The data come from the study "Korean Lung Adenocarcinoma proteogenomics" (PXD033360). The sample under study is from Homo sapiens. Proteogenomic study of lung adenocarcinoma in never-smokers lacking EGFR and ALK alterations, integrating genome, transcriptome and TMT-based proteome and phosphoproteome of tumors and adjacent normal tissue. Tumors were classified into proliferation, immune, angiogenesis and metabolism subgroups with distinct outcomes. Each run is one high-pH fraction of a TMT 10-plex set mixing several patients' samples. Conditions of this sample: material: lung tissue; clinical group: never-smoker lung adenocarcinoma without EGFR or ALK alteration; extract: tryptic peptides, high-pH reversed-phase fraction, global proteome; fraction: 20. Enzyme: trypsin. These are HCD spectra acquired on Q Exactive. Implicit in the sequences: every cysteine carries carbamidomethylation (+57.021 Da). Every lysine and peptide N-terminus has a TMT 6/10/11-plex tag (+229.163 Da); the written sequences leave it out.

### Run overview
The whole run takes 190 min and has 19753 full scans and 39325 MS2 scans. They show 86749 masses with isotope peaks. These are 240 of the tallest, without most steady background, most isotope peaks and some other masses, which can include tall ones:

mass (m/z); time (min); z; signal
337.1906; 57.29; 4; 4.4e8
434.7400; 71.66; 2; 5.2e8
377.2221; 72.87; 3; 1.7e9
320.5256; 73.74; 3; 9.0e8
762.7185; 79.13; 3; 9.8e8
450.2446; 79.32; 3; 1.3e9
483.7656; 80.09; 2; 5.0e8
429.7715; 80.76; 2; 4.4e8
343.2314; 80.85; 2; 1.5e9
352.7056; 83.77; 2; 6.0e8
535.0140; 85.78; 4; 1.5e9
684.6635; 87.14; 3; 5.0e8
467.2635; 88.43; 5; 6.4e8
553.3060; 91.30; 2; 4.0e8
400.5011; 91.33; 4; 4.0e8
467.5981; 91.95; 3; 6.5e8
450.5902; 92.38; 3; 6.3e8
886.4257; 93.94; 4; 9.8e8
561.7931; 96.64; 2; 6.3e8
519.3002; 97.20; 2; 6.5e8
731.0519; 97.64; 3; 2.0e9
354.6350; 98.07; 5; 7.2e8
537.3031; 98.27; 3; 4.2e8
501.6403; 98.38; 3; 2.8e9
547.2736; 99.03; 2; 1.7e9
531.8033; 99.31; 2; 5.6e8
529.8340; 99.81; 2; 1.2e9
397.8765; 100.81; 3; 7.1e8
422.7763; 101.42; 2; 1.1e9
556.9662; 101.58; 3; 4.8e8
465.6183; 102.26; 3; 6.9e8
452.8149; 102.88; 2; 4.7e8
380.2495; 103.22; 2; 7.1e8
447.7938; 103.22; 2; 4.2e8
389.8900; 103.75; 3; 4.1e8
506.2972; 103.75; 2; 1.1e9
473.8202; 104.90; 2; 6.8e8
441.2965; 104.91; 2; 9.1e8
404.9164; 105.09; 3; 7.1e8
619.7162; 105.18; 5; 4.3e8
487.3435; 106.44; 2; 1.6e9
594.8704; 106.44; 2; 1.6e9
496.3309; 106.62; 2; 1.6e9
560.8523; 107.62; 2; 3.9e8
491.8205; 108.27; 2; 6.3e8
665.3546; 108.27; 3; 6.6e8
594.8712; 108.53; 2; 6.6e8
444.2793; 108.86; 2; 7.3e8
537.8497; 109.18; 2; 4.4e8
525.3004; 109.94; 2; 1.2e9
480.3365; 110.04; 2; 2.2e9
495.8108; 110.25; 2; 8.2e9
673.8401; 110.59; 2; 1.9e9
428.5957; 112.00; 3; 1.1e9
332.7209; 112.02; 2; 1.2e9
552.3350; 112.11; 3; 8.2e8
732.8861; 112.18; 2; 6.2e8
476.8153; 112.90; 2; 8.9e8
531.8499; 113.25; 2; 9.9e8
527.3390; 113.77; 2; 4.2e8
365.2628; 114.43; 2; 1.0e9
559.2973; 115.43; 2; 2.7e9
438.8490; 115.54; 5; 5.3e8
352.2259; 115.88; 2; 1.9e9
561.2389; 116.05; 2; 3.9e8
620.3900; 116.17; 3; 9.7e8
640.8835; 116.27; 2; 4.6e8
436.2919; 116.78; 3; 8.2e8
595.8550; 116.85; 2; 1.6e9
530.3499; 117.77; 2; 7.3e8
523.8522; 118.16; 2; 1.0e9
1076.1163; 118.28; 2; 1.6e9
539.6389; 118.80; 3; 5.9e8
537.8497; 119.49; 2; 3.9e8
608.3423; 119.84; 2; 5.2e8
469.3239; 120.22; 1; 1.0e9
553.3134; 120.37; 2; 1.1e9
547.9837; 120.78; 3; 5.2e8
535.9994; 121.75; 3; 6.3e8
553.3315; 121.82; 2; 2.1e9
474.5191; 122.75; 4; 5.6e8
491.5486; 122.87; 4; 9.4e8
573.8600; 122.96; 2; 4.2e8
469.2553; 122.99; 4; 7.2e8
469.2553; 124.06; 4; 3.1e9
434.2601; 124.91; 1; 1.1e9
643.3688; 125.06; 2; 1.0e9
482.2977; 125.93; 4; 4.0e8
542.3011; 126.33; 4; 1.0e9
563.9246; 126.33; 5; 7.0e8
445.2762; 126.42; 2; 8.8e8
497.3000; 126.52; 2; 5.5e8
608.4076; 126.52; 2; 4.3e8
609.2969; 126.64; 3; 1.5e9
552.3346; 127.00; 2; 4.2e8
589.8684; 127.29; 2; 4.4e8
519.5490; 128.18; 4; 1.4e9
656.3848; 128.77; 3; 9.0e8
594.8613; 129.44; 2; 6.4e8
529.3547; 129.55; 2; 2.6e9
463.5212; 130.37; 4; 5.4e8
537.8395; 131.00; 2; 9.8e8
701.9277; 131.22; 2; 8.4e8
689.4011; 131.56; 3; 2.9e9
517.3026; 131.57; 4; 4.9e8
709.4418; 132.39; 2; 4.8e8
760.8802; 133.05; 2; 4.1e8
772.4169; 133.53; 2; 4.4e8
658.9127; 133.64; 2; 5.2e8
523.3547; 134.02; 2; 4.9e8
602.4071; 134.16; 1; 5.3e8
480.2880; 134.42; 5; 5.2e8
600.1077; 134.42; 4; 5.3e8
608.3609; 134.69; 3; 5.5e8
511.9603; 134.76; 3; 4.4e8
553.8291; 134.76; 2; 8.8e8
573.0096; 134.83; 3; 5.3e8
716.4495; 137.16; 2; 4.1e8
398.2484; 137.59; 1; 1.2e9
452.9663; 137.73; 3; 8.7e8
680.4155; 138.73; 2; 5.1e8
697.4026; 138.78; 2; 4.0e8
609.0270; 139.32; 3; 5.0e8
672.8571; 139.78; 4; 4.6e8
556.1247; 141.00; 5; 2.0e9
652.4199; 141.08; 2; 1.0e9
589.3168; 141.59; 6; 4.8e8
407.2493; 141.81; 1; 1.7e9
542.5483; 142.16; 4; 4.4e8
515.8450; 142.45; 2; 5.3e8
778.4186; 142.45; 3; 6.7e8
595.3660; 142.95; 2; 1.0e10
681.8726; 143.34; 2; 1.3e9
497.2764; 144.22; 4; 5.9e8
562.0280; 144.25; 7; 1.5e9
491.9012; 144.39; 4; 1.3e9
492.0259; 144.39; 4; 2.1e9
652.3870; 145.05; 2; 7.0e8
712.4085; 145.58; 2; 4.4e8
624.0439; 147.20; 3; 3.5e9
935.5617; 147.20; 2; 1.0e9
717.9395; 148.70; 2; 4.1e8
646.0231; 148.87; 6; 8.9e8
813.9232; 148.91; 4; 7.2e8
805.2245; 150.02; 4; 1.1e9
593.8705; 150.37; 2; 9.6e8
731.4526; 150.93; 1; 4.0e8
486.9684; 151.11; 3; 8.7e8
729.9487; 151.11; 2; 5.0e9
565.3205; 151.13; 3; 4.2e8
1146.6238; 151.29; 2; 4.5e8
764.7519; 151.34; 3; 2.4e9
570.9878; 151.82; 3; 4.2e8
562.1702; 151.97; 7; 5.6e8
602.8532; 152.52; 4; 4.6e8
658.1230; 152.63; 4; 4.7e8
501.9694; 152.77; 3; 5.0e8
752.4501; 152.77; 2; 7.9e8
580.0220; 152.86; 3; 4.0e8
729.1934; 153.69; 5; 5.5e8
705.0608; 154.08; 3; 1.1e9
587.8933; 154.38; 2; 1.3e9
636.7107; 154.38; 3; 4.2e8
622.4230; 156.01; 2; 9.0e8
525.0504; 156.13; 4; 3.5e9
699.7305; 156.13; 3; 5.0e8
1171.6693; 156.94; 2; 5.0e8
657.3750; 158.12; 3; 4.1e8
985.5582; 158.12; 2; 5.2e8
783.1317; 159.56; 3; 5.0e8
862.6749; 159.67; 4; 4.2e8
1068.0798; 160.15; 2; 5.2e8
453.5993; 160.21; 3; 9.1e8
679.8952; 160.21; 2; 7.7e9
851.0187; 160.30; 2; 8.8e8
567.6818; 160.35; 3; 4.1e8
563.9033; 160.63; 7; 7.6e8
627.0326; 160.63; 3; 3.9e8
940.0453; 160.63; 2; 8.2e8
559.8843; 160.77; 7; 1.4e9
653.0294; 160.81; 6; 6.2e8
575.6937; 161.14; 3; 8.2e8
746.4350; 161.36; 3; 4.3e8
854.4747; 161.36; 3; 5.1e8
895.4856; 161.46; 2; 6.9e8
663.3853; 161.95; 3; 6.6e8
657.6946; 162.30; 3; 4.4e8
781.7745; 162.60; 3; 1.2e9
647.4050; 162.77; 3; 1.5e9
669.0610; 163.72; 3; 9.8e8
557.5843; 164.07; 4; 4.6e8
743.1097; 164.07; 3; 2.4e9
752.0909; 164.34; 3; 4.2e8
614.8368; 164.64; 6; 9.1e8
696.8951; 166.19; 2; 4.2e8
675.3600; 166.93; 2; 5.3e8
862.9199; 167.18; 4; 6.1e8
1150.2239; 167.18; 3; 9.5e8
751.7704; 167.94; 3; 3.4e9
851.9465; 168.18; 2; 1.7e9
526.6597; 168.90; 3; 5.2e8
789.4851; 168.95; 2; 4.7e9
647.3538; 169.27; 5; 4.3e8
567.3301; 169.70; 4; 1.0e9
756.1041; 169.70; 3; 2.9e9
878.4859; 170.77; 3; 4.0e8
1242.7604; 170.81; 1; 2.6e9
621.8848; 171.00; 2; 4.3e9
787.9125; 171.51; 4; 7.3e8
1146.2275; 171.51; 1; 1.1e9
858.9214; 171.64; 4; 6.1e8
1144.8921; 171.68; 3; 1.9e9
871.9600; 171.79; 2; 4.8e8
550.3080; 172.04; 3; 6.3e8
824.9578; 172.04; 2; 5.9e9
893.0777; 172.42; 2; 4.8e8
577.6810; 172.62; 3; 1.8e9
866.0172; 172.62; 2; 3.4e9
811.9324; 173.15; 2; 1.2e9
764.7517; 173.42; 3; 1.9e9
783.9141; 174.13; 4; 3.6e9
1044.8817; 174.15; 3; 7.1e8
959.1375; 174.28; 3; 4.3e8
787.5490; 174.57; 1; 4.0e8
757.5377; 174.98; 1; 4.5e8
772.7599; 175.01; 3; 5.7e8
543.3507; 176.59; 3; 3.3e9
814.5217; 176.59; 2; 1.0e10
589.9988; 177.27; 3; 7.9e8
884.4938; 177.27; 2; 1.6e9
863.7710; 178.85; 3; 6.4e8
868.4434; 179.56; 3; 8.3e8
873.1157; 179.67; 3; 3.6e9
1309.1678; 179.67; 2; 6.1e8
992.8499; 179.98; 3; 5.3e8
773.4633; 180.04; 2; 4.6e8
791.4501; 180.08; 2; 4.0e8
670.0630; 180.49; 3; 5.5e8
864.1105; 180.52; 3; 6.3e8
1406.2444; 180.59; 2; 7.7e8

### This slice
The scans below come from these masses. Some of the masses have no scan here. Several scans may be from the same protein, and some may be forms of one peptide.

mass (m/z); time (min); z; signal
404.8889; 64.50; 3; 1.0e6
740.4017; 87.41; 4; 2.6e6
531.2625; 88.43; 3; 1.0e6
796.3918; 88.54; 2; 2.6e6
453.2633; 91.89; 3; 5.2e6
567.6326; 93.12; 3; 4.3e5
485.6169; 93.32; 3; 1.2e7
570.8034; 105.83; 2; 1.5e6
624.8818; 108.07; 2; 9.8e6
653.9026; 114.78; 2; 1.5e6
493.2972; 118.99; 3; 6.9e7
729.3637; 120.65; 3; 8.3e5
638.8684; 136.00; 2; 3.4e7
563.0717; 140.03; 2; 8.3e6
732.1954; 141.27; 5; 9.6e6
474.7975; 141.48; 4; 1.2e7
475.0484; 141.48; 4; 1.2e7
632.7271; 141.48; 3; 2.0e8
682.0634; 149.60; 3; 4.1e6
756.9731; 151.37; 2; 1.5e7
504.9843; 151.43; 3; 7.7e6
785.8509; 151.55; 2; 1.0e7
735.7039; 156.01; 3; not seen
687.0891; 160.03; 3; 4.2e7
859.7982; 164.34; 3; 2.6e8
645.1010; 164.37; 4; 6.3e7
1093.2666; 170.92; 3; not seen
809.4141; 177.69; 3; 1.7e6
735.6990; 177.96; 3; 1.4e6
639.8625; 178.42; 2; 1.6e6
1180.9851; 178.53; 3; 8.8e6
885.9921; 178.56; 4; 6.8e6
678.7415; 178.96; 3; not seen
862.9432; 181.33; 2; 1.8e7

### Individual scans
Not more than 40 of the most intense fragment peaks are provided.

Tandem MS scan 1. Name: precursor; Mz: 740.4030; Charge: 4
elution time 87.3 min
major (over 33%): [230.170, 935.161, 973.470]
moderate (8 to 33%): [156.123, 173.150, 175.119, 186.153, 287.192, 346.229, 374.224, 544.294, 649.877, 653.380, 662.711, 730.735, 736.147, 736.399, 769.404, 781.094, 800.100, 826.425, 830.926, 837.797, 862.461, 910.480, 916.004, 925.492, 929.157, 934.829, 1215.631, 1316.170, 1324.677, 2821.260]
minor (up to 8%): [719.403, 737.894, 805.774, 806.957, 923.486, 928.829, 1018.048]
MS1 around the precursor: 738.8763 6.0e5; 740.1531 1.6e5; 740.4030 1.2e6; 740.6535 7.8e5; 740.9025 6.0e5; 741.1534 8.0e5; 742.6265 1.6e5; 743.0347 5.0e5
Matched peaks: y1 +R (175.12) | y10 (973.47) | y13^2 +SGK (737.89) | y15^2 +GE (830.93) | y20^3 (805.77) | y22^3 +P(ox)G (862.46) | b1 +G (287.19) | b2 +S (374.22) | b4 +P(ox)G (544.29) | b9^2 (649.88) | b14^3 (662.71) | b16^3 +P(ox)G (719.40) | b18^3 +AN (781.09) | b19^3 +G (800.10) | b20^3 +L (837.80) | b23^3 +SGE (928.83) | b8-H2O (923.49) | a2 (346.23) | prec-NH3^4 (736.15) | cleaved tag (230.17) | prec-NH3^4+i (736.40) | b23^3+i (929.16)
Proposed peptide: GSP(ox)GP(ox)QGVKGESGKP(ox)GANGLSGER
Posterior probability: 35%
Source protein: Collagen alpha-1(III) chain (COL3A1, P02461), if the peptide is right

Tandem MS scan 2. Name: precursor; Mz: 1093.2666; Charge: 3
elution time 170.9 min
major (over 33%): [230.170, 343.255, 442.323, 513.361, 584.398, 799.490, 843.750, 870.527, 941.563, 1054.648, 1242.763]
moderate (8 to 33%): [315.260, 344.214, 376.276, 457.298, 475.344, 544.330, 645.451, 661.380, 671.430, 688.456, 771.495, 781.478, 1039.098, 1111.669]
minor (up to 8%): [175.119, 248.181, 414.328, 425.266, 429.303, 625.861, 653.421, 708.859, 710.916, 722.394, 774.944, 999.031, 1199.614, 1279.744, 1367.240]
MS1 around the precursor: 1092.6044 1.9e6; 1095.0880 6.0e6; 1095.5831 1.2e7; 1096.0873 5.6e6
Matched peaks: y1 +K (376.28) | y2 +V (475.34) | y4 +AV (645.45) | y10 (1279.74) | y18^2 (1039.10) | b1 +N (344.21) | b2 +L (457.30) | b3 +S (544.33) | b10 (1199.61) | b18^2 (999.03) | a2 (429.30) | cleaved tag (230.17)
Proposed peptide: NLSPGAVESDVRGITGVDLFGTTDAVVK via the M+2 peak
Posterior probability: 90%
Source protein: Coatomer subunit alpha (COPA, P53621)

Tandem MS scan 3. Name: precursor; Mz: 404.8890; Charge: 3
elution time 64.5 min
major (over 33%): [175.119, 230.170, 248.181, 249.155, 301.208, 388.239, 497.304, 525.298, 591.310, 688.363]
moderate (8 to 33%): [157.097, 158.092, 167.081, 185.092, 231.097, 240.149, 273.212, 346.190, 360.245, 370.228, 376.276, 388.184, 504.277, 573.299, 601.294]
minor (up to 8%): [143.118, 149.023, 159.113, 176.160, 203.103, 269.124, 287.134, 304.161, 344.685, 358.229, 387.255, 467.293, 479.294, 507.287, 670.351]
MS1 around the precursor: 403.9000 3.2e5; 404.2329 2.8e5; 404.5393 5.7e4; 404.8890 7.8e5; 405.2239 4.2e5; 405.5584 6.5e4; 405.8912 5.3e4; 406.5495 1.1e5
Matched peaks: y1 +R (175.12) | y2 +E (304.16) | y4 +VT (504.28) | y5 +S (591.31) | y6 +P (688.36) | y6^2 (344.69) | b1 +A (301.21) | b2 +S (388.24) | b3 +H (525.30) | y1-NH3 (158.09) | y2-NH3 (287.13) | y3-NH3 (388.18) | y5-H2O (573.30) | y6-H2O (670.35) | b2-H2O (370.23) | b3-H2O (507.29) | b5-H2O^2 (346.19) | a1 (273.21) | a2 (360.25) | a3 (497.30) | PS-CO internal (157.10) | PS-H2O internal (167.08) | PS internal (185.09) | TE-CO internal (203.10) | TE internal (231.10) | cleaved tag (230.17)
Proposed peptide: ASHPSVTER
Posterior probability: 99%
Source protein: Mannosyl-oligosaccharide glucosidase (MOGS, Q13724)

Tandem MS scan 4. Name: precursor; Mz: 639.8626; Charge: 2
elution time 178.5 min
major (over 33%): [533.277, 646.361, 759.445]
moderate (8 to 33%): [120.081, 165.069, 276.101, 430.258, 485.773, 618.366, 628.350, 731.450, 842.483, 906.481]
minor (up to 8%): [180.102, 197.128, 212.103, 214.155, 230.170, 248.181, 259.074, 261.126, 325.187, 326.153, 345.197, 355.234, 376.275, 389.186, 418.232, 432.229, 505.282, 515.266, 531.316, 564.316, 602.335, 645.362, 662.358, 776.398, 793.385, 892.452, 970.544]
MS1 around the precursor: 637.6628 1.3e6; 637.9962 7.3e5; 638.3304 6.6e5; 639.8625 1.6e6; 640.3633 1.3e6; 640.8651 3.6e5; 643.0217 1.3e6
Matched peaks: b1 +D (345.20) | b2 +S (432.23) | b3 +T (533.28) | b4 +L (646.36) | b5 +I (759.45) | b6 +M(ox) (906.48) | y3-H2O (355.23) | b3-H2O (515.27) | b4-H2O (628.35) | b6-CH4SO (842.48) | b7-CH4SO (970.54) | a3 (505.28) | a4 (618.37) | a5 (731.45) | IM(ox) internal (261.13) | M(ox)Q internal (276.10) | IM(ox)Q internal (389.19) | cleaved tag (230.17)
Proposed peptide: DSTLIM(ox)QLL
Posterior probability: 99%
Source protein: 14-3-3 protein zeta/delta (YWHAZ, P63104) (or a close relative)

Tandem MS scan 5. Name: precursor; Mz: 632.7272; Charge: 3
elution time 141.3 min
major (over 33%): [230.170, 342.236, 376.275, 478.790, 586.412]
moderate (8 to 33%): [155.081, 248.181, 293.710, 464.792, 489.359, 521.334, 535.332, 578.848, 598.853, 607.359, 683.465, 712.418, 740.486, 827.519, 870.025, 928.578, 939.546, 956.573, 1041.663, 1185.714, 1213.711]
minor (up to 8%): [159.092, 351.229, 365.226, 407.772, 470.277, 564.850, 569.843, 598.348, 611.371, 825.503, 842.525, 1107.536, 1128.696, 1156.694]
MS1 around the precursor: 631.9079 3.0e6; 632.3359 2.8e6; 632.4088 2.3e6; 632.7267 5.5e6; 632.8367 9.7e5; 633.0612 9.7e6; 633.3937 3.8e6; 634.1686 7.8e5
Matched peaks: y1 +K (376.28) | y2 +L (489.36) | y3 +P (586.41) | y3^2 (293.71) | y4 +P (683.47) | y4^2 (342.24) | y5 +G (740.49) | y6 +S (827.52) | b4^2 (365.23) | b5 +L (842.53) | b6 +N (956.57) | b6^2 (478.79) | b7^2 +I (535.33) | b8 +S (1156.69) | b8^2 (578.85) | b9 +G (1213.71) | b9^2 (607.36) | b3-NH3 (611.37) | b4-NH3 (712.42) | b5-NH3 (825.50) | b6-NH3 (939.55) | b6-NH3^2 (470.28) | b8-H2O^2 (569.84) | b9-H2O^2 (598.35) | a6 (928.58) | a8 (1128.70) | a9 (1185.71) | GP internal (155.08) | cleaved tag (230.17)
Proposed peptide: LRETLNISGPPLK
Posterior probability: 99%
Source protein: Cytosol aminopeptidase (LAP3, P28838)

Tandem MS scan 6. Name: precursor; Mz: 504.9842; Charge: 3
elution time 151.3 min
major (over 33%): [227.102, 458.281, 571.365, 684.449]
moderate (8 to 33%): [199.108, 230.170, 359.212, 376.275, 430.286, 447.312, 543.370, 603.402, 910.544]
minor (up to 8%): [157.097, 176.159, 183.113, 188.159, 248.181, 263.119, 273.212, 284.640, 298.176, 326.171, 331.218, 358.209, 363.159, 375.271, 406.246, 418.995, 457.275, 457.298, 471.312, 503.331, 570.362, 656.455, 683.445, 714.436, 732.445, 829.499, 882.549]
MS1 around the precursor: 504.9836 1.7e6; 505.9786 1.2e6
Matched peaks: y1 +K (376.28) | y2 +A (447.31) | y4 +VG (603.40) | y5 +E (732.45) | y6 +P (829.50) | b1 +E (359.21) | b2 +V (458.28) | b3 +L (571.37) | b4 +L (684.45) | b6 +PE (910.54) | y5-H2O (714.44) | y5-NH3^2 (358.21) | y6-H2O^2 (406.25) | a1 (331.22) | a2 (430.29) | a3 (543.37) | a4 (656.46) | a6 (882.55) | VG internal (157.10) | PE-CO internal (199.11) | PE internal (227.10) | PEV internal (326.17) | cleaved tag (230.17)
Proposed peptide: EVLLPEVGAK
Posterior probability: 99%
Source protein: Mannosyl-oligosaccharide glucosidase (MOGS, Q13724)

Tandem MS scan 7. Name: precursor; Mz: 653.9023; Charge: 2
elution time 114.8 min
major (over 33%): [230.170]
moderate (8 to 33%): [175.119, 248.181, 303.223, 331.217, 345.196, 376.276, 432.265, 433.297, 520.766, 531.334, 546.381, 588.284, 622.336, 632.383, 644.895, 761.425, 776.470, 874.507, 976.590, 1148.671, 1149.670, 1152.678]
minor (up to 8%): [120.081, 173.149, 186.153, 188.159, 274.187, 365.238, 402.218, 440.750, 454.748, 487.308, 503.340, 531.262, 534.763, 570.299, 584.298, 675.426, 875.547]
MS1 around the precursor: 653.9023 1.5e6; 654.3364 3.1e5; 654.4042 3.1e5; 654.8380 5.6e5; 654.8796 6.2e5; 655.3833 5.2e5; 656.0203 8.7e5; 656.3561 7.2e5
Matched peaks: y1 +K (376.28) | y2 +G (433.30) | y3 +I (546.38) | y4 +E (675.43) | y5 +T (776.47) | y6 +V (875.55) | y7 +T (976.59) | b1 +T (331.22) | b2 +T (432.27) | b3 +V (531.33) | b4 +T (632.38) | b5 +E (761.43) | b6 +I (874.51) | a1 (303.22) | a3 (503.34) | prec-H2O^2 (644.90) | cleaved tag (230.17)
Proposed peptide: TTVTEIGK
Posterior probability: 99%
Source protein: Coatomer subunit alpha (COPA, P53621)

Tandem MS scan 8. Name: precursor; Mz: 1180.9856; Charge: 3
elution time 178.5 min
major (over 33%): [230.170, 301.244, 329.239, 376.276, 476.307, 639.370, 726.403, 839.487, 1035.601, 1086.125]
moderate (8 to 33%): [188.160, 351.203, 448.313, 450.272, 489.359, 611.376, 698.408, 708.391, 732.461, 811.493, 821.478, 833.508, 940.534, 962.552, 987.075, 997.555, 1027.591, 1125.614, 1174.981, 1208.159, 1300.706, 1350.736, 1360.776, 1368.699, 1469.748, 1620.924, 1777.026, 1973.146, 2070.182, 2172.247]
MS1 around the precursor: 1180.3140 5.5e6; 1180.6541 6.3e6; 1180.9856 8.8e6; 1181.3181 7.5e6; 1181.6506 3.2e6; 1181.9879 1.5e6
Matched peaks: y1 +K (376.28) | y2 +L (489.36) | y4 +GW (732.46) | y5 +T (833.51) | y6 +E (962.55) | y9 +IER (1360.78) | y11 +FI (1620.92) | y13 +GV (1777.03) | y15 +PV (1973.15) | y15^2 (987.08) | y16 +P (2070.18) | y16^2 (1035.60) | y17^2 +T (1086.13) | y23^2 (1350.74) | b1 +V (329.24) | b2 +F (476.31) | b3 +Y (639.37) | b4 +S (726.40) | b5 +I (839.49) | b6 +T (940.53) | b7 +G (997.56) | b8 +Q (1125.61) | b11 +GAD (1368.70) | b12 +T (1469.75) | b4-H2O (708.39) | b5-H2O (821.48) | a1 (301.24) | a2 (448.31) | a3 (611.38) | a4 (698.41) | a5 (811.49) | PPVG internal (351.20) | PPVGV internal (450.27) | cleaved tag (230.17)
Proposed peptide: VFYSITGQGADTPPVGVFIIERETGWLK via the M+2 peak
Posterior probability: 99%
Source protein: Cadherin-1 (CDH1, P12830)

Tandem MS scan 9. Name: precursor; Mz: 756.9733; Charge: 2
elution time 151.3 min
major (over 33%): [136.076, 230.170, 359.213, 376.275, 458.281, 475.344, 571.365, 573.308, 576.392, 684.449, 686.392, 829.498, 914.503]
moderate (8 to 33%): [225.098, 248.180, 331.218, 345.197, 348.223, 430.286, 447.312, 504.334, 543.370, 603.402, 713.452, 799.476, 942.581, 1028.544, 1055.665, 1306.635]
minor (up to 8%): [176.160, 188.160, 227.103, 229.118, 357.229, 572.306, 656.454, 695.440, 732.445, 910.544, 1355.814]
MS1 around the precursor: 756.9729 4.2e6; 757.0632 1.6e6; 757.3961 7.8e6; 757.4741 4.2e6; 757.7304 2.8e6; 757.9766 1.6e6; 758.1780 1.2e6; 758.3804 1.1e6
The same neutral mass as scan 6, at another charge and at about the same time. Shared peaks include scan 6's b3, b4, b6, y1, y2, y4, y5 and y6.
Matched peaks: y1 +K (376.28) | y2 +A (447.31) | y3 +G (504.33) | y4 +V (603.40) | y5 +E (732.45) | y6 +P (829.50) | y7 +L (942.58) | y8 +L (1055.67) | b1 +E (359.21) | b2 +V (458.28) | b3 +L (571.37) | b4 +L (684.45) | b6 +PE (910.54) | a1 (331.22) | a2 (430.29) | a3 (543.37) | a4 (656.45) | PE internal (227.10) | EV internal (229.12) | cleaved tag (230.17)
Proposed peptide: EVLLPEVGAK
Posterior probability: 99%
Source protein: Mannosyl-oligosaccharide glucosidase (MOGS, Q13724)

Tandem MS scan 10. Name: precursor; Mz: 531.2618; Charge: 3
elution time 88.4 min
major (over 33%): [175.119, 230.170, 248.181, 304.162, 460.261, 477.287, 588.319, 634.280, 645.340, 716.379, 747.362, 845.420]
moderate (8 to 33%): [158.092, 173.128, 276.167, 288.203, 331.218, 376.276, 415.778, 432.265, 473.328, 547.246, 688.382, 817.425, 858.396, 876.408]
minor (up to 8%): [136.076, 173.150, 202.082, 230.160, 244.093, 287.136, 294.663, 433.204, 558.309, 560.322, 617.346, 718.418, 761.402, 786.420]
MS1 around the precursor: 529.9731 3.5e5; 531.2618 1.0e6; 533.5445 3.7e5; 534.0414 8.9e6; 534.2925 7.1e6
Matched peaks: y1 +R (175.12) | y2 +E (304.16) | y3 +E (433.20) | y4 +N (547.25) | y5 +S (634.28) | y6 +L (747.36) | y7 +E (876.41) | b1 +T (331.22) | b2 +E (460.26) | b3 +Q (588.32) | b4 +G (645.34) | b5 +A (716.38) | b6 +E (845.42) | y1-NH3 (158.09) | y2-NH3 (287.14) | y7-H2O (858.40) | a2 (432.27) | a3 (560.32) | a4 (617.35) | a5 (688.38) | a6 (817.43) | SN internal (202.08) | NE internal (244.09) | cleaved tag (230.17)
Proposed peptide: TEQGAELSNEER
Posterior probability: 99%
Source protein: 14-3-3 protein zeta/delta (YWHAZ, P63104) (or a close relative)

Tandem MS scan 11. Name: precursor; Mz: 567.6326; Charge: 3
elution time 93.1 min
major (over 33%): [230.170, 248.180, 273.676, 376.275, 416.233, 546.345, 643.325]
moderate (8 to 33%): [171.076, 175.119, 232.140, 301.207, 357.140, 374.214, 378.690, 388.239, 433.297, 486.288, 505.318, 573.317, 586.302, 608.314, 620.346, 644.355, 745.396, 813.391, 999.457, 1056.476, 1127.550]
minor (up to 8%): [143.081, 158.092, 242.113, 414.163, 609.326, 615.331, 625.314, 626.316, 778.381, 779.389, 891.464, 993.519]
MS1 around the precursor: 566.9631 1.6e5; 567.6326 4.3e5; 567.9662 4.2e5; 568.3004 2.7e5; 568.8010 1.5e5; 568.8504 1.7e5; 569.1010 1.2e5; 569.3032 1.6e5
Matched peaks: y1 +K (376.28) | y2 +G (433.30) | y3 +P(ox) (546.35) | y3^2 (273.68) | b2 +GE (416.23) | b4 +P(ox)G (586.30) | b5 +G (643.33) | b7 +P(ox)G (813.39) | b9 +AD (999.46) | b10 +G (1056.48) | b5-H2O (625.31) | a2 (388.24) | a5 (615.33) | P(ox)G-CO internal (143.08) | P(ox)G internal (171.08) | P(ox)GA internal (242.11) | EP(ox)GG internal (357.14) | P(ox)GADG internal (414.16) | cleaved tag (230.17)
Proposed peptide: GEP(ox)GGP(ox)GADGVP(ox)GK
Posterior probability: 75%
Source protein: Collagen alpha-1(III) chain (COL3A1, P02461), if the peptide is right

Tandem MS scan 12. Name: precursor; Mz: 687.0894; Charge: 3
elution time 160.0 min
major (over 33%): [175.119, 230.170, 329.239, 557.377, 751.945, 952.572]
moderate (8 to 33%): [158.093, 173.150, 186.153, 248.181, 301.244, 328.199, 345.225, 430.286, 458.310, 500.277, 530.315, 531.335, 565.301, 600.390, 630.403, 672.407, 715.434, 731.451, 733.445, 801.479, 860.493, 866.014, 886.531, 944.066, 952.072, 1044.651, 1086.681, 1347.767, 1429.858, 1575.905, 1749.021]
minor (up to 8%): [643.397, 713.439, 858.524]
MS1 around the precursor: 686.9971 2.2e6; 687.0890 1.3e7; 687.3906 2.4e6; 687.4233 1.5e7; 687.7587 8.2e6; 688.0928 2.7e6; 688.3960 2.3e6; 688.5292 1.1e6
Matched peaks: y1 +R (175.12) | y3 +GL (345.23) | y4 +I (458.31) | y5 +V (557.38) | y6 +D (672.41) | y8 +GK (1086.68) | y9^2 +I (600.39) | y11 +TE (1429.86) | y11^2 (715.43) | y14^2 +TTV (866.01) | b1 +V (329.24) | b2 +T (430.29) | b3 +T (531.34) | b4 +V (630.40) | b5 +T (731.45) | b6 +E (860.49) | b10^2 (751.95) | b11^2 +V (801.48) | b13^2 +IG (886.53) | y1-NH3 (158.09) | y3-NH3 (328.20) | b5-H2O (713.44) | a1 (301.24) | GKD internal (530.32) | IGKD internal (643.40) | cleaved tag (230.17)
Proposed peptide: VTTVTEIGKDVIGLR
Posterior probability: 99%
Source protein: Coatomer subunit alpha (COPA, P53621)

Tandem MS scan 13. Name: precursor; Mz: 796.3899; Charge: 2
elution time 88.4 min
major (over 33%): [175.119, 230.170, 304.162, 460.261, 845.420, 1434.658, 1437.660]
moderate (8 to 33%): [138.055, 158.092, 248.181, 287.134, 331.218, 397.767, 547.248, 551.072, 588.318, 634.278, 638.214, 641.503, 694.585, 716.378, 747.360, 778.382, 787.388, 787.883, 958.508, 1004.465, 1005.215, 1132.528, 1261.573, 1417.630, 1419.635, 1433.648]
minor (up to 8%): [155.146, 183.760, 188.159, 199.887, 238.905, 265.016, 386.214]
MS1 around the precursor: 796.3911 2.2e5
The same neutral mass as scan 10, in a different charge state and at about the same time. Shared peaks include that scan's b3, b5, b6, y1, y2, y4, y5 and y6.
Matched peaks: y1 +R (175.12) | y2 +E (304.16) | y4 +NE (547.25) | y5 +S (634.28) | y6 +L (747.36) | y9 +GAE (1004.47) | y10 +Q (1132.53) | y11 +E (1261.57) | b1 +T (331.22) | b2 +E (460.26) | b3 +Q (588.32) | b5 +GA (716.38) | b6 +E (845.42) | b7 +L (958.51) | y1-NH3 (158.09) | y2-NH3 (287.13) | prec-H2O^2 (787.39) | prec-NH3^2 (787.88) | cleaved tag (230.17)
Proposed peptide: TEQGAELSNEER
Posterior probability: 99%
Source protein: 14-3-3 protein zeta/delta (YWHAZ, P63104) (or a close relative)

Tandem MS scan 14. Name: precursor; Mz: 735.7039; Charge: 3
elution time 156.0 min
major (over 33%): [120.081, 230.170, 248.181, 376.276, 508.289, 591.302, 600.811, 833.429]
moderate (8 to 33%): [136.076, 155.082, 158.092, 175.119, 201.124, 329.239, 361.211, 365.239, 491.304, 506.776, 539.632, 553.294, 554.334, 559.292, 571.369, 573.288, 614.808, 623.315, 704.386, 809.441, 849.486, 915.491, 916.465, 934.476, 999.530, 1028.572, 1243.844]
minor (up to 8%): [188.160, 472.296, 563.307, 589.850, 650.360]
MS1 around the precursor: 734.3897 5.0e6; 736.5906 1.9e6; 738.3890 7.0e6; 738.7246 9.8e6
Matched peaks: y1 +R (175.12) | y4 +VFS (508.29) | y5 +D (623.32) | y7 +II (849.49) | b1 +M (361.21) | b3 +TE (591.30) | b4 +L (704.39) | b5 +E (833.43) | b6 +T (934.48) | y1-NH3 (158.09) | b3-H2O (573.29) | b6-H2O (916.47) | a3 (563.31) | imm(F) (120.08) | cleaved tag (230.17)
Proposed peptide: MTELETAM(ox)GM(ox)IIDVFSR
Posterior probability: 90%
Source protein: Protein S100-P (S100P, P25815)

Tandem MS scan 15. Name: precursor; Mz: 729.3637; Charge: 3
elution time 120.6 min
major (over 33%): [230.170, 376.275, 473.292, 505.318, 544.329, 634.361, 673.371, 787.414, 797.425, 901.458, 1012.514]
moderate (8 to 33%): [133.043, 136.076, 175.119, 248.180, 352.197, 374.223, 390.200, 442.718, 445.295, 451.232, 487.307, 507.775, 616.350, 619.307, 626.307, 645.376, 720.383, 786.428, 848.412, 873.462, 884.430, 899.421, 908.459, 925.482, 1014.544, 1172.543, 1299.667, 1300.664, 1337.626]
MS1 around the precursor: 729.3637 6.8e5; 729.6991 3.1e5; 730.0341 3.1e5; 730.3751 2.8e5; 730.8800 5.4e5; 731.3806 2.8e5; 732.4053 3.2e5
Matched peaks: y1 +K (376.28) | y2 +E (505.32) | y3 +E (634.36) | y4 +Y (797.43) | y5 +Q (925.48) | y6 +S (1012.51) | y7 +C (1172.54) | b2 +GS (374.22) | b3 +V (473.29) | b4 +A (544.33) | b5 +E (673.37) | b6 +N (787.41) | b7 +N (901.46) | b8 +L (1014.54) | y2-H2O (487.31) | y3-H2O (616.35) | y5-NH3 (908.46) | b7-NH3 (884.43) | a3 (445.30) | a5 (645.38) | a7 (873.46) | imm(C(cam)) (133.04) | imm(Y) (136.08) | cleaved tag (230.17)
Proposed peptide: GSVAENNLCSQYEEK
Posterior probability: 99%
Source protein: Interferon-induced GTP-binding protein Mx1 (MX1, P20591)

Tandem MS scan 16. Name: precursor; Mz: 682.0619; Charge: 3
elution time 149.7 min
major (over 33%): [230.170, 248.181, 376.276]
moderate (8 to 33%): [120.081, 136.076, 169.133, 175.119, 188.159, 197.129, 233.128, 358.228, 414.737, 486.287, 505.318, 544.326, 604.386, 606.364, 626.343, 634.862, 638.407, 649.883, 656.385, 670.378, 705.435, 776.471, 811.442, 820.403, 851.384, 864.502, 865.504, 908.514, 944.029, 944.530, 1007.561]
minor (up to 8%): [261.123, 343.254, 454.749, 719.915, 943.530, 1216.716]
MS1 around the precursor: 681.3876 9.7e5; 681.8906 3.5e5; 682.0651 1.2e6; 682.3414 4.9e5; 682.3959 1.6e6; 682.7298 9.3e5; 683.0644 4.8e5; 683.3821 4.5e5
Matched peaks: y1 +K (376.28) | y2 +E (505.32) | y3 +T (606.36) | y4 +V (705.44) | y5 +A (776.47) | y9 (1216.72) | b1 +Q (358.23) | b2 +Q (486.29) | b4^2 +WR (414.74) | b8^2 (634.86) | b9^2 +A (670.38) | b10^2 +V (719.92) | b4-NH3 (811.44) | b5-NH3^2 (454.75) | b6-NH3 (1007.56) | b8-NH3^2 (626.34) | cleaved tag (230.17)
Proposed peptide: QQWRPVLMAVTEK
Posterior probability: 99%
Source protein: Beta-2-syntrophin (SNTB2, Q13425)

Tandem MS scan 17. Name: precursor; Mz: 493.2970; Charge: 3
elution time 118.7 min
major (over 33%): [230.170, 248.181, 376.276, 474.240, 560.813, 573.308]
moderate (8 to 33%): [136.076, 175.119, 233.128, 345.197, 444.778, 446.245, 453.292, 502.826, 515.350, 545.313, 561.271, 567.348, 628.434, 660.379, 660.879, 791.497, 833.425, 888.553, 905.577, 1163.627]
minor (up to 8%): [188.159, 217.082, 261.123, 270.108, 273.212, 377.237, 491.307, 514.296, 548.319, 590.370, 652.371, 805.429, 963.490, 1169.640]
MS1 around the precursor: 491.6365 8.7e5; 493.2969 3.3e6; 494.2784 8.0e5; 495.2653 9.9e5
Matched peaks: y1 +K (376.28) | y5 (905.58) | y5^2 (453.29) | y6^2 +V (502.83) | y7^2 +E (567.35) | b1 +D (345.20) | b2 +E (474.24) | b3 +V (573.31) | b5 +PY (833.43) | y2-NH3 (515.35) | y3-NH3 (628.43) | y4-NH3 (791.50) | y5-NH3 (888.55) | y5-NH3^2 (444.78) | a2 (446.25) | a3 (545.31) | a5 (805.43) | PY-CO internal (233.13) | PY internal (261.12) | imm(Y) (136.08) | cleaved tag (230.17)
Proposed peptide: DEVPYLRK
Posterior probability: 99%
Source protein: Cytosol aminopeptidase (LAP3, P28838)

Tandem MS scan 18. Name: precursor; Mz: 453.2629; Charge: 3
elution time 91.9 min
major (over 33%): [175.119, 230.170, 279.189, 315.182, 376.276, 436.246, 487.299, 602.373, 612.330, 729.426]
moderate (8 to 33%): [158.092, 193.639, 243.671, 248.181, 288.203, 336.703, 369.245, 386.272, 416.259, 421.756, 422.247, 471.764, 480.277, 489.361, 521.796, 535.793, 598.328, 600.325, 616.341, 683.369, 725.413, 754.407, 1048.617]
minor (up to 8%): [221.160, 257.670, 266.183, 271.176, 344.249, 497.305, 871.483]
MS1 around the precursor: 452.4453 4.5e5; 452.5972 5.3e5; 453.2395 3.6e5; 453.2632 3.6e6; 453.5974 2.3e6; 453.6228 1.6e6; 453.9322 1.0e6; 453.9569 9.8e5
Matched peaks: y1 +R (175.12) | y2 +I (288.20) | y3 +Q (416.26) | y4 +A (487.30) | y5 +E (616.34) | y6 +L (729.43) | b1 +R (386.27) | b1^2 (193.64) | b2^2 +Q (257.67) | b3^2 +D (315.18) | b5 +LE (871.48) | b5^2 (436.25) | b6^2 +A (471.76) | b7^2 +Q (535.79) | y1-NH3 (158.09) | y2-NH3 (271.18) | y5-H2O (598.33) | b2-NH3 (497.31) | b3-NH3 (612.33) | b4-NH3 (725.41) | cleaved tag (230.17)
Proposed peptide: RQDLEAQIR
Posterior probability: 99%
Source protein: BICD family-like cargo adapter 2 (BICDL2, A1A5D9)

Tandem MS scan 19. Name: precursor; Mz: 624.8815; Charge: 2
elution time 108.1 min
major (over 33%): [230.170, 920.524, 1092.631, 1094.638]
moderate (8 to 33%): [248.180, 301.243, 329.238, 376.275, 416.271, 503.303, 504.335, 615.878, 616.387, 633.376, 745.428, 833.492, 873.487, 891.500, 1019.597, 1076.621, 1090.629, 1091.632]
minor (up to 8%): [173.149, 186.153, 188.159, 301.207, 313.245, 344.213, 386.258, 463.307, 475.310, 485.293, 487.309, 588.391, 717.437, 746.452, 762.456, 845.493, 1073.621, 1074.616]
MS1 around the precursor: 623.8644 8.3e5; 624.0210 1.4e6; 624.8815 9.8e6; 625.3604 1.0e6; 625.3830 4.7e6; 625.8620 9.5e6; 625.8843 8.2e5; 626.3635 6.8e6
Matched peaks: y1 +K (376.28) | y2 +Q (504.34) | y3 +E (633.38) | y5 +SI (833.49) | y6 +S (920.52) | b1 +V (329.24) | b2 +S (416.27) | b3 +S (503.30) | b4 +I (616.39) | b5 +E (745.43) | b6 +Q (873.49) | y2-NH3 (487.31) | b3-H2O (485.29) | a1 (301.24) | a3 (475.31) | a4 (588.39) | a5 (717.44) | a6 (845.49) | prec-H2O^2 (615.88) | cleaved tag (230.17)
Proposed peptide: VSSIEQK
Posterior probability: 99%
Source protein: 14-3-3 protein zeta/delta (YWHAZ, P63104)

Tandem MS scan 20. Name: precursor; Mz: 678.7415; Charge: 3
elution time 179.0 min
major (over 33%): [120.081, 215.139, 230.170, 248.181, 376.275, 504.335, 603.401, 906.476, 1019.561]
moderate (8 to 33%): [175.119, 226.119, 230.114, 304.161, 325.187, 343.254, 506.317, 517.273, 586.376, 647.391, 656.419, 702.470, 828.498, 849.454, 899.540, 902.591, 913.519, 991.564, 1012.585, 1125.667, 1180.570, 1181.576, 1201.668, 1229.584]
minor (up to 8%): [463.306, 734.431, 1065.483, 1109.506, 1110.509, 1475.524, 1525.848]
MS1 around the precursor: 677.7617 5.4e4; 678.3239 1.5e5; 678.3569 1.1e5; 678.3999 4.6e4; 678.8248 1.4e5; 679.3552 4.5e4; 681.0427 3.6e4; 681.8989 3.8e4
Matched peaks: y1 +K (376.28) | y2 +Q (504.34) | y3 +V (603.40) | y4 +V (702.47) | y6 +SL (902.59) | b1 +I (343.25) | b2 +Y (506.32) | b4 +ID (734.43) | b5 +D (849.45) | b6 +G (906.48) | b7 +L (1019.56) | y3-NH3 (586.38) | b9-H2O (1201.67) | a7 (991.56) | cleaved tag (230.17)
Proposed peptide: IYIDDGLISLVVQK
Posterior probability: 90%
Source protein: Pyruvate kinase PKLR (PKLR, P30613)

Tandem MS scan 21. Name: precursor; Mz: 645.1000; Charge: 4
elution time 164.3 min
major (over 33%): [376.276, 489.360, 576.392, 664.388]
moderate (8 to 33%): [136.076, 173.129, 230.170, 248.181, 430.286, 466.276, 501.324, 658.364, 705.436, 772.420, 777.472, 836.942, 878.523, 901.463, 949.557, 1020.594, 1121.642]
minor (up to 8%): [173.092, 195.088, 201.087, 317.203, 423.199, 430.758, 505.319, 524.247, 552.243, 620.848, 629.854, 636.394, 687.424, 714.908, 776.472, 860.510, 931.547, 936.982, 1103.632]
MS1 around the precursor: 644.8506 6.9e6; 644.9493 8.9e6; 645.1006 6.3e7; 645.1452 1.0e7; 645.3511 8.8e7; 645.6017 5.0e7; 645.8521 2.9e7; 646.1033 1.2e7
Matched peaks: y1 +K (376.28) | y2 +L (489.36) | y3 +S (576.39) | y4 +E (705.44) | y5 +A (776.47) | b1 +S (317.20) | b2 +L (430.29) | b3 +A (501.32) | b4 +Y (664.39) | b5 +L (777.47) | b6 +T (878.52) | b7 +A (949.56) | b8 +A (1020.59) | b9 +T (1121.64) | b10^2 +H (629.85) | b11^2 +G (658.36) | b12^2 +L (714.91) | b13^2 +D (772.42) | b14^2 +E (836.94) | b15^2 +E (901.46) | b16^2 +A (936.98) | y4-H2O (687.42) | b6-H2O (860.51) | b7-H2O (931.55) | b9-H2O (1103.63) | b10-H2O^2 (620.85) | a4 (636.39) | TA internal (173.09) | HG internal (195.09) | EA internal (201.09) | HGLD internal (423.20) | imm(Y) (136.08) | cleaved tag (230.17)
Proposed peptide: SLAYLTAATHGLDEEAESLK
Posterior probability: 99%
Source protein: Coatomer subunit alpha (COPA, P53621)

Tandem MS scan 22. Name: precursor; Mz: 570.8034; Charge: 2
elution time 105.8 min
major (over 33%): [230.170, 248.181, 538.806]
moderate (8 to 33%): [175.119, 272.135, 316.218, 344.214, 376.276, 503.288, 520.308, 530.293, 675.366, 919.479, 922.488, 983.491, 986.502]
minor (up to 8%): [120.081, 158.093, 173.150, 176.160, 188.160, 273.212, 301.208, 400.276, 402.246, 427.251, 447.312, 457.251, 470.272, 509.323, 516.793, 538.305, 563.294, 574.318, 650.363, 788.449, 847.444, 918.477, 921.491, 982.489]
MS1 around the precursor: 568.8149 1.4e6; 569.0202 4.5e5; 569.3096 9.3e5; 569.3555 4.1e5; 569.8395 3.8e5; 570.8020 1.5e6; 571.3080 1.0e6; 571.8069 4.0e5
Matched peaks: y1 +R (175.12) | y3 +IN (402.25) | y5 +FT (650.36) | b1 +N (344.21) | y1-NH3 (158.09) | y2-NH3 (272.14) | b2-CH4SO (427.25) | b3-CH4SO (574.32) | b4-CH4SO (675.37) | b5-CH4SO (788.45) | a1 (316.22) | prec-CH4SO^2 (538.81) | imm(F) (120.08) | cleaved tag (230.17)
Proposed peptide: NM(ox)FTINR
Posterior probability: 99%
Source protein: Cadherin-1 (CDH1, P12830)

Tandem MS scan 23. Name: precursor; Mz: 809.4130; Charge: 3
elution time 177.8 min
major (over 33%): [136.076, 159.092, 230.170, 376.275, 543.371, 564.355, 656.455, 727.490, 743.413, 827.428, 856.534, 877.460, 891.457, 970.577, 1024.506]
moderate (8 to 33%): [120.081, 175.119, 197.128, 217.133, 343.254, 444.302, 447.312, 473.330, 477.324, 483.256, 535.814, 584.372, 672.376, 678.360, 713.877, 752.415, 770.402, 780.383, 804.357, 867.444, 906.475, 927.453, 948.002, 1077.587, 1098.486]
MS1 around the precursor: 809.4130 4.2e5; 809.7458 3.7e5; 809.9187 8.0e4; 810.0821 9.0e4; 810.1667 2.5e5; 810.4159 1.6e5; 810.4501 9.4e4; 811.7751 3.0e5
Matched peaks: y1 +R (175.12) | y7 (780.38) | y8 +F (927.45) | y9 +P (1024.51) | b1 +L (343.25) | b2 +T (444.30) | b3 +V (543.37) | b4 +I (656.46) | b5 +A (727.49) | b6 +E (856.53) | b7 +N (970.58) | imm(F) (120.08) | imm(W) (159.09) | cleaved tag (230.17)
Proposed peptide: LTVIAENMWDPFSTTQTSR
Posterior probability: 99%
Source protein: PAX3- and PAX7-binding protein 1 (PAXBP1, Q9Y5B6)

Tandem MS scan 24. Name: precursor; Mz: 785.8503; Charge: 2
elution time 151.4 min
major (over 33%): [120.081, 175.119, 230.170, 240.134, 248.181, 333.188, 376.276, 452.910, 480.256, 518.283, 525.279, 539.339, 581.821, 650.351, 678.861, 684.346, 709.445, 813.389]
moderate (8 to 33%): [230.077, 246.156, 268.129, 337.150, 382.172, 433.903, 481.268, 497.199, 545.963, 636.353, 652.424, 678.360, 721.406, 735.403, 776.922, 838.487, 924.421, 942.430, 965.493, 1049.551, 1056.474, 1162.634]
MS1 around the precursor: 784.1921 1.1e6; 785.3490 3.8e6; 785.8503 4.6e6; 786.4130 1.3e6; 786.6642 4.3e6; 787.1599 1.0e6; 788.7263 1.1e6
Matched peaks: none made
Proposed peptide: none found

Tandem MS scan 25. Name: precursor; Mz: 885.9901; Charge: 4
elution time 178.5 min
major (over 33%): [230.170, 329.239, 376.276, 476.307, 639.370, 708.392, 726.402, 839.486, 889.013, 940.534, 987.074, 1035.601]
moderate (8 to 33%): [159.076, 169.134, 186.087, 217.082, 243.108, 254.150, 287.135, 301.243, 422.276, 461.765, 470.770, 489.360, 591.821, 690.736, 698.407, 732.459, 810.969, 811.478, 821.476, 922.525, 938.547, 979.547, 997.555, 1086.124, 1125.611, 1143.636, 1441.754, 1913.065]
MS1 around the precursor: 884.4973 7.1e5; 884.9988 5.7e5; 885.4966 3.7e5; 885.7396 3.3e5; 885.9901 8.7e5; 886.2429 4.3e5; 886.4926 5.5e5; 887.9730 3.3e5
Matched peaks: y1 +K (376.28) | y2 +L (489.36) | y4 +GW (732.46) | y11^2 (810.97) | y13^2 +GV (889.01) | y14^2 +V (938.55) | y15^2 +P (987.07) | y16^2 +P (1035.60) | y16^3 (690.74) | y17^2 +T (1086.12) | y18^2 +D (1143.64) | b1 +V (329.24) | b2 +F (476.31) | b3 +Y (639.37) | b4 +S (726.40) | b5 +I (839.49) | b6 +T (940.53) | b7 +G (997.56) | b8 +Q (1125.61) | b4-H2O (708.39) | b5-H2O (821.48) | b6-H2O (922.53) | b7-H2O (979.55) | a1 (301.24) | a4 (698.41) | TG internal (159.08) | GQ internal (186.09) | DT internal (217.08) | GQG internal (243.11) | PVG internal (254.15) | TGQ internal (287.14) | cleaved tag (230.17) | y11^2+i (811.48)
Proposed peptide: VFYSITGQGADTPPVGVFIIERETGWLK via the M+2 peak
Posterior probability: 99%
Source protein: Cadherin-1 (CDH1, P12830)

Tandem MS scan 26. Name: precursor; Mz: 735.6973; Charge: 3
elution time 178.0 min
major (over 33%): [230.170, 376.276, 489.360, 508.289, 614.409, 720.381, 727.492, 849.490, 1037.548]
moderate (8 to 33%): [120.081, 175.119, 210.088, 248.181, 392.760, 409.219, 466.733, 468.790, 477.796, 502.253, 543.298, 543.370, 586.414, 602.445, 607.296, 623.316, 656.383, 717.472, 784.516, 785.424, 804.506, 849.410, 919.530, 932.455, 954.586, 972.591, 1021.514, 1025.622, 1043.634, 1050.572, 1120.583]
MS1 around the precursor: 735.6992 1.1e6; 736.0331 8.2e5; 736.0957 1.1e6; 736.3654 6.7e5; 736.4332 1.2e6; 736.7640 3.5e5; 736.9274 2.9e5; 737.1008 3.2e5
Same precursor as scan 14, but 22 min later. A modification may sit on another residue here, which would move the fragments between the two sites. The peaks in common include that scan's y1, y4, y5 and y7.
Matched peaks: y1 +R (175.12) | y3 +FS (409.22) | y4 +V (508.29) | y5 +D (623.32) | y7 +II (849.49) | y9 +GM (1037.55) | b3 +M(ox)TE (607.30) | b4 +L (720.38) | b7 +ETA (1021.51) | y10-CH4SO (1120.58) | b3-CH4SO (543.30) | b4-CH4SO (656.38) | b5-CH4SO (785.42) | b6-H2O (932.46) | imm(F) (120.08) | cleaved tag (230.17)
Proposed peptide: M(ox)TELETAM(ox)GMIIDVFSR
Posterior probability: 98%
Source protein: Protein S100-P (S100P, P25815)

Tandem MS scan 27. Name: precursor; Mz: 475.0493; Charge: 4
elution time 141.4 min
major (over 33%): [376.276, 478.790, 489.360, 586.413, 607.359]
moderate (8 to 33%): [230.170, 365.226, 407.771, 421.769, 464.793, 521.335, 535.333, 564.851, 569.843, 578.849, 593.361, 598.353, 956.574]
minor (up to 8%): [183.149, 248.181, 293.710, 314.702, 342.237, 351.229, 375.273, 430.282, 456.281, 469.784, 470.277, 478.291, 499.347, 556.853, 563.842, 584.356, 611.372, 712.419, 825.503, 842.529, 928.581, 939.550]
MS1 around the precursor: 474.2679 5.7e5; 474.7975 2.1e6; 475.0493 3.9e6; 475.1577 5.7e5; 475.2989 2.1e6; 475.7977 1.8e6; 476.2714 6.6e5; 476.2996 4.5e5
Matched peaks: y1 +K (376.28) | y2 +L (489.36) | y3 +P (586.41) | y3^2 (293.71) | y4^2 +P (342.24) | b3^2 +LRE (314.70) | b4^2 +T (365.23) | b5 +L (842.53) | b5^2 (421.77) | b6 +N (956.57) | b6^2 (478.79) | b7^2 +I (535.33) | b8^2 +S (578.85) | b9^2 +G (607.36) | b3-NH3 (611.37) | b4-NH3 (712.42) | b5-NH3 (825.50) | b6-NH3 (939.55) | b6-H2O^2 (469.78) | b6-NH3^2 (470.28) | b8-H2O^2 (569.84) | b9-H2O^2 (598.35) | a6 (928.58) | cleaved tag (230.17)
Proposed peptide: LRETLNISGPPLK via the M+1 peak
Posterior probability: 99%
Source protein: Cytosol aminopeptidase (LAP3, P28838)

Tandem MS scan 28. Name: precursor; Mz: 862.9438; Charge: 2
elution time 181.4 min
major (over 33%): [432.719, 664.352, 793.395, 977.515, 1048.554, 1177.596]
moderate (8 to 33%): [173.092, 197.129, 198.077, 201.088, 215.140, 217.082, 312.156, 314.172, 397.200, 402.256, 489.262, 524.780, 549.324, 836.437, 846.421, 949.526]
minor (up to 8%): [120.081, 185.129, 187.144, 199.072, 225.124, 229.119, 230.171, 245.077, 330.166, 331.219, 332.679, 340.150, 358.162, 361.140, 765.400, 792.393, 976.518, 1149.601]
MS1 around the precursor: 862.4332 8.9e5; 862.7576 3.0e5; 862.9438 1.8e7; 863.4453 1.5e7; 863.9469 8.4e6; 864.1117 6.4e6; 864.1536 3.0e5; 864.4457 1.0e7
Matched peaks: b1 +T (331.22) | b2 +A (402.26) | b3 +F (549.32) | b4 +D (664.35) | b5 +E (793.40) | b7 +AI (977.52) | b8 +A (1048.55) | b9 +E (1177.60) | b6-H2O (846.42) | a5 (765.40) | a7 (949.53) | a9 (1149.60) | EA-CO internal (173.09) | AI internal (185.13) | TL-CO internal (187.14) | TL-H2O internal (197.13) | DT-H2O internal (199.07) | EA internal (201.09) | TL internal (215.14) | DT internal (217.08) | LD internal (229.12) | DE internal (245.08) | LDT-H2O internal (312.16) | EAI internal (314.17) | LDT internal (330.17) | ELD-H2O internal (340.15) | ELD internal (358.16) | imm(F) (120.08) | cleaved tag (230.17)
Proposed peptide: TAFDEAIAELDTLS
Posterior probability: 99%
Source protein: 14-3-3 protein zeta/delta (YWHAZ, P63104)

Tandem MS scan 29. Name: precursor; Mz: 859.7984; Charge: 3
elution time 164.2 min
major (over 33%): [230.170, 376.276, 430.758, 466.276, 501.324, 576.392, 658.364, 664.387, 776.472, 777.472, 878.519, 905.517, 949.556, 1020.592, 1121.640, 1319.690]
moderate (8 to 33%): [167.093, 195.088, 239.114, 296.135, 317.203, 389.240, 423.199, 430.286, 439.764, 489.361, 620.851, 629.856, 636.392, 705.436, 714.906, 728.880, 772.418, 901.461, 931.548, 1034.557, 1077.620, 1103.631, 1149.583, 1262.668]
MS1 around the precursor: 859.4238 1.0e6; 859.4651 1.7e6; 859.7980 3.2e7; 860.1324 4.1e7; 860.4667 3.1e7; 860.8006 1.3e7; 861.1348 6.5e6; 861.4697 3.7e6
Same neutral mass as scan 21, in a different charge state and at about the same time. The peaks in common include that scan's b12^2, b13^2, b15^2, y1, y2, y3, y4 and y5.
Matched peaks: y1 +K (376.28) | y2 +L (489.36) | y3 +S (576.39) | y4 +E (705.44) | y5 +A (776.47) | y6 +E (905.52) | y7 +E (1034.56) | y8 +D (1149.58) | y9 +L (1262.67) | y10 +G (1319.69) | y11^2 +H (728.88) | b1 +S (317.20) | b2 +L (430.29) | b3 +A (501.32) | b4 +Y (664.39) | b5 +L (777.47) | b6 +T (878.52) | b7 +A (949.56) | b8 +A (1020.59) | b9 +T (1121.64) | b10^2 +H (629.86) | b11^2 +G (658.36) | b12^2 +L (714.91) | b13^2 +D (772.42) | b15^2 +EE (901.46) | b7-H2O (931.55) | b9-H2O (1103.63) | b10-H2O^2 (620.85) | a4 (636.39) | HG-CO internal (167.09) | HG internal (195.09) | TH internal (239.11) | THG internal (296.14) | HGLD internal (423.20) | cleaved tag (230.17)
Proposed peptide: SLAYLTAATHGLDEEAESLK
Posterior probability: 99%
Source protein: Coatomer subunit alpha (COPA, P53621)

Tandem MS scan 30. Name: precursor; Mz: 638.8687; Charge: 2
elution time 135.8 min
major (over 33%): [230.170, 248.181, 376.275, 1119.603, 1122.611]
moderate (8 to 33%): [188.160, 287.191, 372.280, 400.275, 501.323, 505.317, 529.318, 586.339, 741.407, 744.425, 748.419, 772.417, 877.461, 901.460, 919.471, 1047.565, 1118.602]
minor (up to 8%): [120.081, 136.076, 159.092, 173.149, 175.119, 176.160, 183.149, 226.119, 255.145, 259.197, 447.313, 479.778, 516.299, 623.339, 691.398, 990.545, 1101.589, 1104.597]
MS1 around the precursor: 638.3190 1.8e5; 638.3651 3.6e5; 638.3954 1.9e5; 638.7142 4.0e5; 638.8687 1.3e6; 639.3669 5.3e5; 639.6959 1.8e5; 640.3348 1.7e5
Matched peaks: y1 +K (376.28) | y2 +E (505.32) | y3 +W (691.40) | y4 +G (748.42) | y5 +E (877.46) | y6 +L (990.55) | b1 +G (287.19) | b2 +L (400.28) | b3 +E (529.32) | b4 +G (586.34) | b5 +W (772.42) | b6 +E (901.46) | a1 (259.20) | a2 (372.28) | a3 (501.32) | a5 (744.43) | imm(W) (159.09) | cleaved tag (230.17)
Proposed peptide: GLEGWEK
Posterior probability: 99%
Source protein: Adenylosuccinate synthetase isozyme 2 (ADSS2, P30520)

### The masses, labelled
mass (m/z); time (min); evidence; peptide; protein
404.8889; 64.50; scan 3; ASHPSVTER; MOGS
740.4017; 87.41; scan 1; GSP(ox)GP(ox)QGVKGESGKP(ox)GANGLSGER (only a guess); COL3A1, if the peptide is right
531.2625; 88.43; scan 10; TEQGAELSNEER; YWHAZ (or a close relative)
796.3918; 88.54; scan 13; TEQGAELSNEER; YWHAZ (or a close relative)
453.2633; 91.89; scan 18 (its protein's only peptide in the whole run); RQDLEAQIR; BICDL2 (rests on one peptide)
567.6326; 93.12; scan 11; GEP(ox)GGP(ox)GADGVP(ox)GK (uncertain); COL3A1, if the peptide is right
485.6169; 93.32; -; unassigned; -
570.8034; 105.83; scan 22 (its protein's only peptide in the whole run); NM(ox)FTINR; CDH1 (rests on one peptide)
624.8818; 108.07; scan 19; VSSIEQK; YWHAZ
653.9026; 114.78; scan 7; TTVTEIGK; COPA
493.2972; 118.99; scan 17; DEVPYLRK; LAP3
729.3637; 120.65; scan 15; GSVAENNLCSQYEEK; MX1
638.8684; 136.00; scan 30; GLEGWEK; ADSS2
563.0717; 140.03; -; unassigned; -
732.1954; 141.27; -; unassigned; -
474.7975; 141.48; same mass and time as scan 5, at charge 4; LRETLNISGPPLK; LAP3
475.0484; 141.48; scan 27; LRETLNISGPPLK via the M+1 peak; LAP3
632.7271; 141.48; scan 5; LRETLNISGPPLK; LAP3
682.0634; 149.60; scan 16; QQWRPVLMAVTEK; SNTB2
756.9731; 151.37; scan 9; EVLLPEVGAK; MOGS
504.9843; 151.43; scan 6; EVLLPEVGAK; MOGS
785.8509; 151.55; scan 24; unassigned; -
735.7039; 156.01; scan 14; MTELETAM(ox)GM(ox)IIDVFSR; S100P
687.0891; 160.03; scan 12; VTTVTEIGKDVIGLR; COPA
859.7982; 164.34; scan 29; SLAYLTAATHGLDEEAESLK; COPA
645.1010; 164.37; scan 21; SLAYLTAATHGLDEEAESLK; COPA
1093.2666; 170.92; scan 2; NLSPGAVESDVRGITGVDLFGTTDAVVK via the M+2 peak; COPA
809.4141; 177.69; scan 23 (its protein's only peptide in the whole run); LTVIAENMWDPFSTTQTSR; PAXBP1 (rests on one peptide)
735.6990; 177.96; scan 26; M(ox)TELETAM(ox)GMIIDVFSR; S100P
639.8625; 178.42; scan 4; DSTLIM(ox)QLL; YWHAZ (or a close relative)
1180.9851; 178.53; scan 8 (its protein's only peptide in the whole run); VFYSITGQGADTPPVGVFIIERETGWLK via the M+2 peak; CDH1 (rests on one peptide)
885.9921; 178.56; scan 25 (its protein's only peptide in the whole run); VFYSITGQGADTPPVGVFIIERETGWLK via the M+2 peak; CDH1 (rests on one peptide)
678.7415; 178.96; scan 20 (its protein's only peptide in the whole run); IYIDDGLISLVVQK; PKLR (rests on one peptide)
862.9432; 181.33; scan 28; TAFDEAIAELDTLS; YWHAZ

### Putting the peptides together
- Scans 2, 7, 12, 21 and 29: 4 peptides of Coatomer subunit alpha (COPA, P53621). These scans cover residues 171-198, 756-775 and 1203-1217 of its 1224 residues.
- Scans 3, 6 and 9: 2 peptides of Mannosyl-oligosaccharide glucosidase (MOGS, Q13724). These scans cover residues 215-224 and 588-596 of its 837 residues.
- Scans 4, 10, 13, 19 and 28: 4 peptides of 14-3-3 protein zeta/delta (YWHAZ, P63104). These scans cover residues 30-41, 62-68, 194-207 and 213-221 of its 245 residues. 2 of the peptides could also come from a close relative.
- Scans 5, 17 and 27: 2 peptides of Cytosol aminopeptidase (LAP3, P28838). These scans cover residues 67-79 and 490-497 of its 519 residues.
- Scans 8, 22 and 25: 2 peptides of Cadherin-1 (CDH1, P12830). These scans cover residues 188-215 and 315-321 of its 882 residues.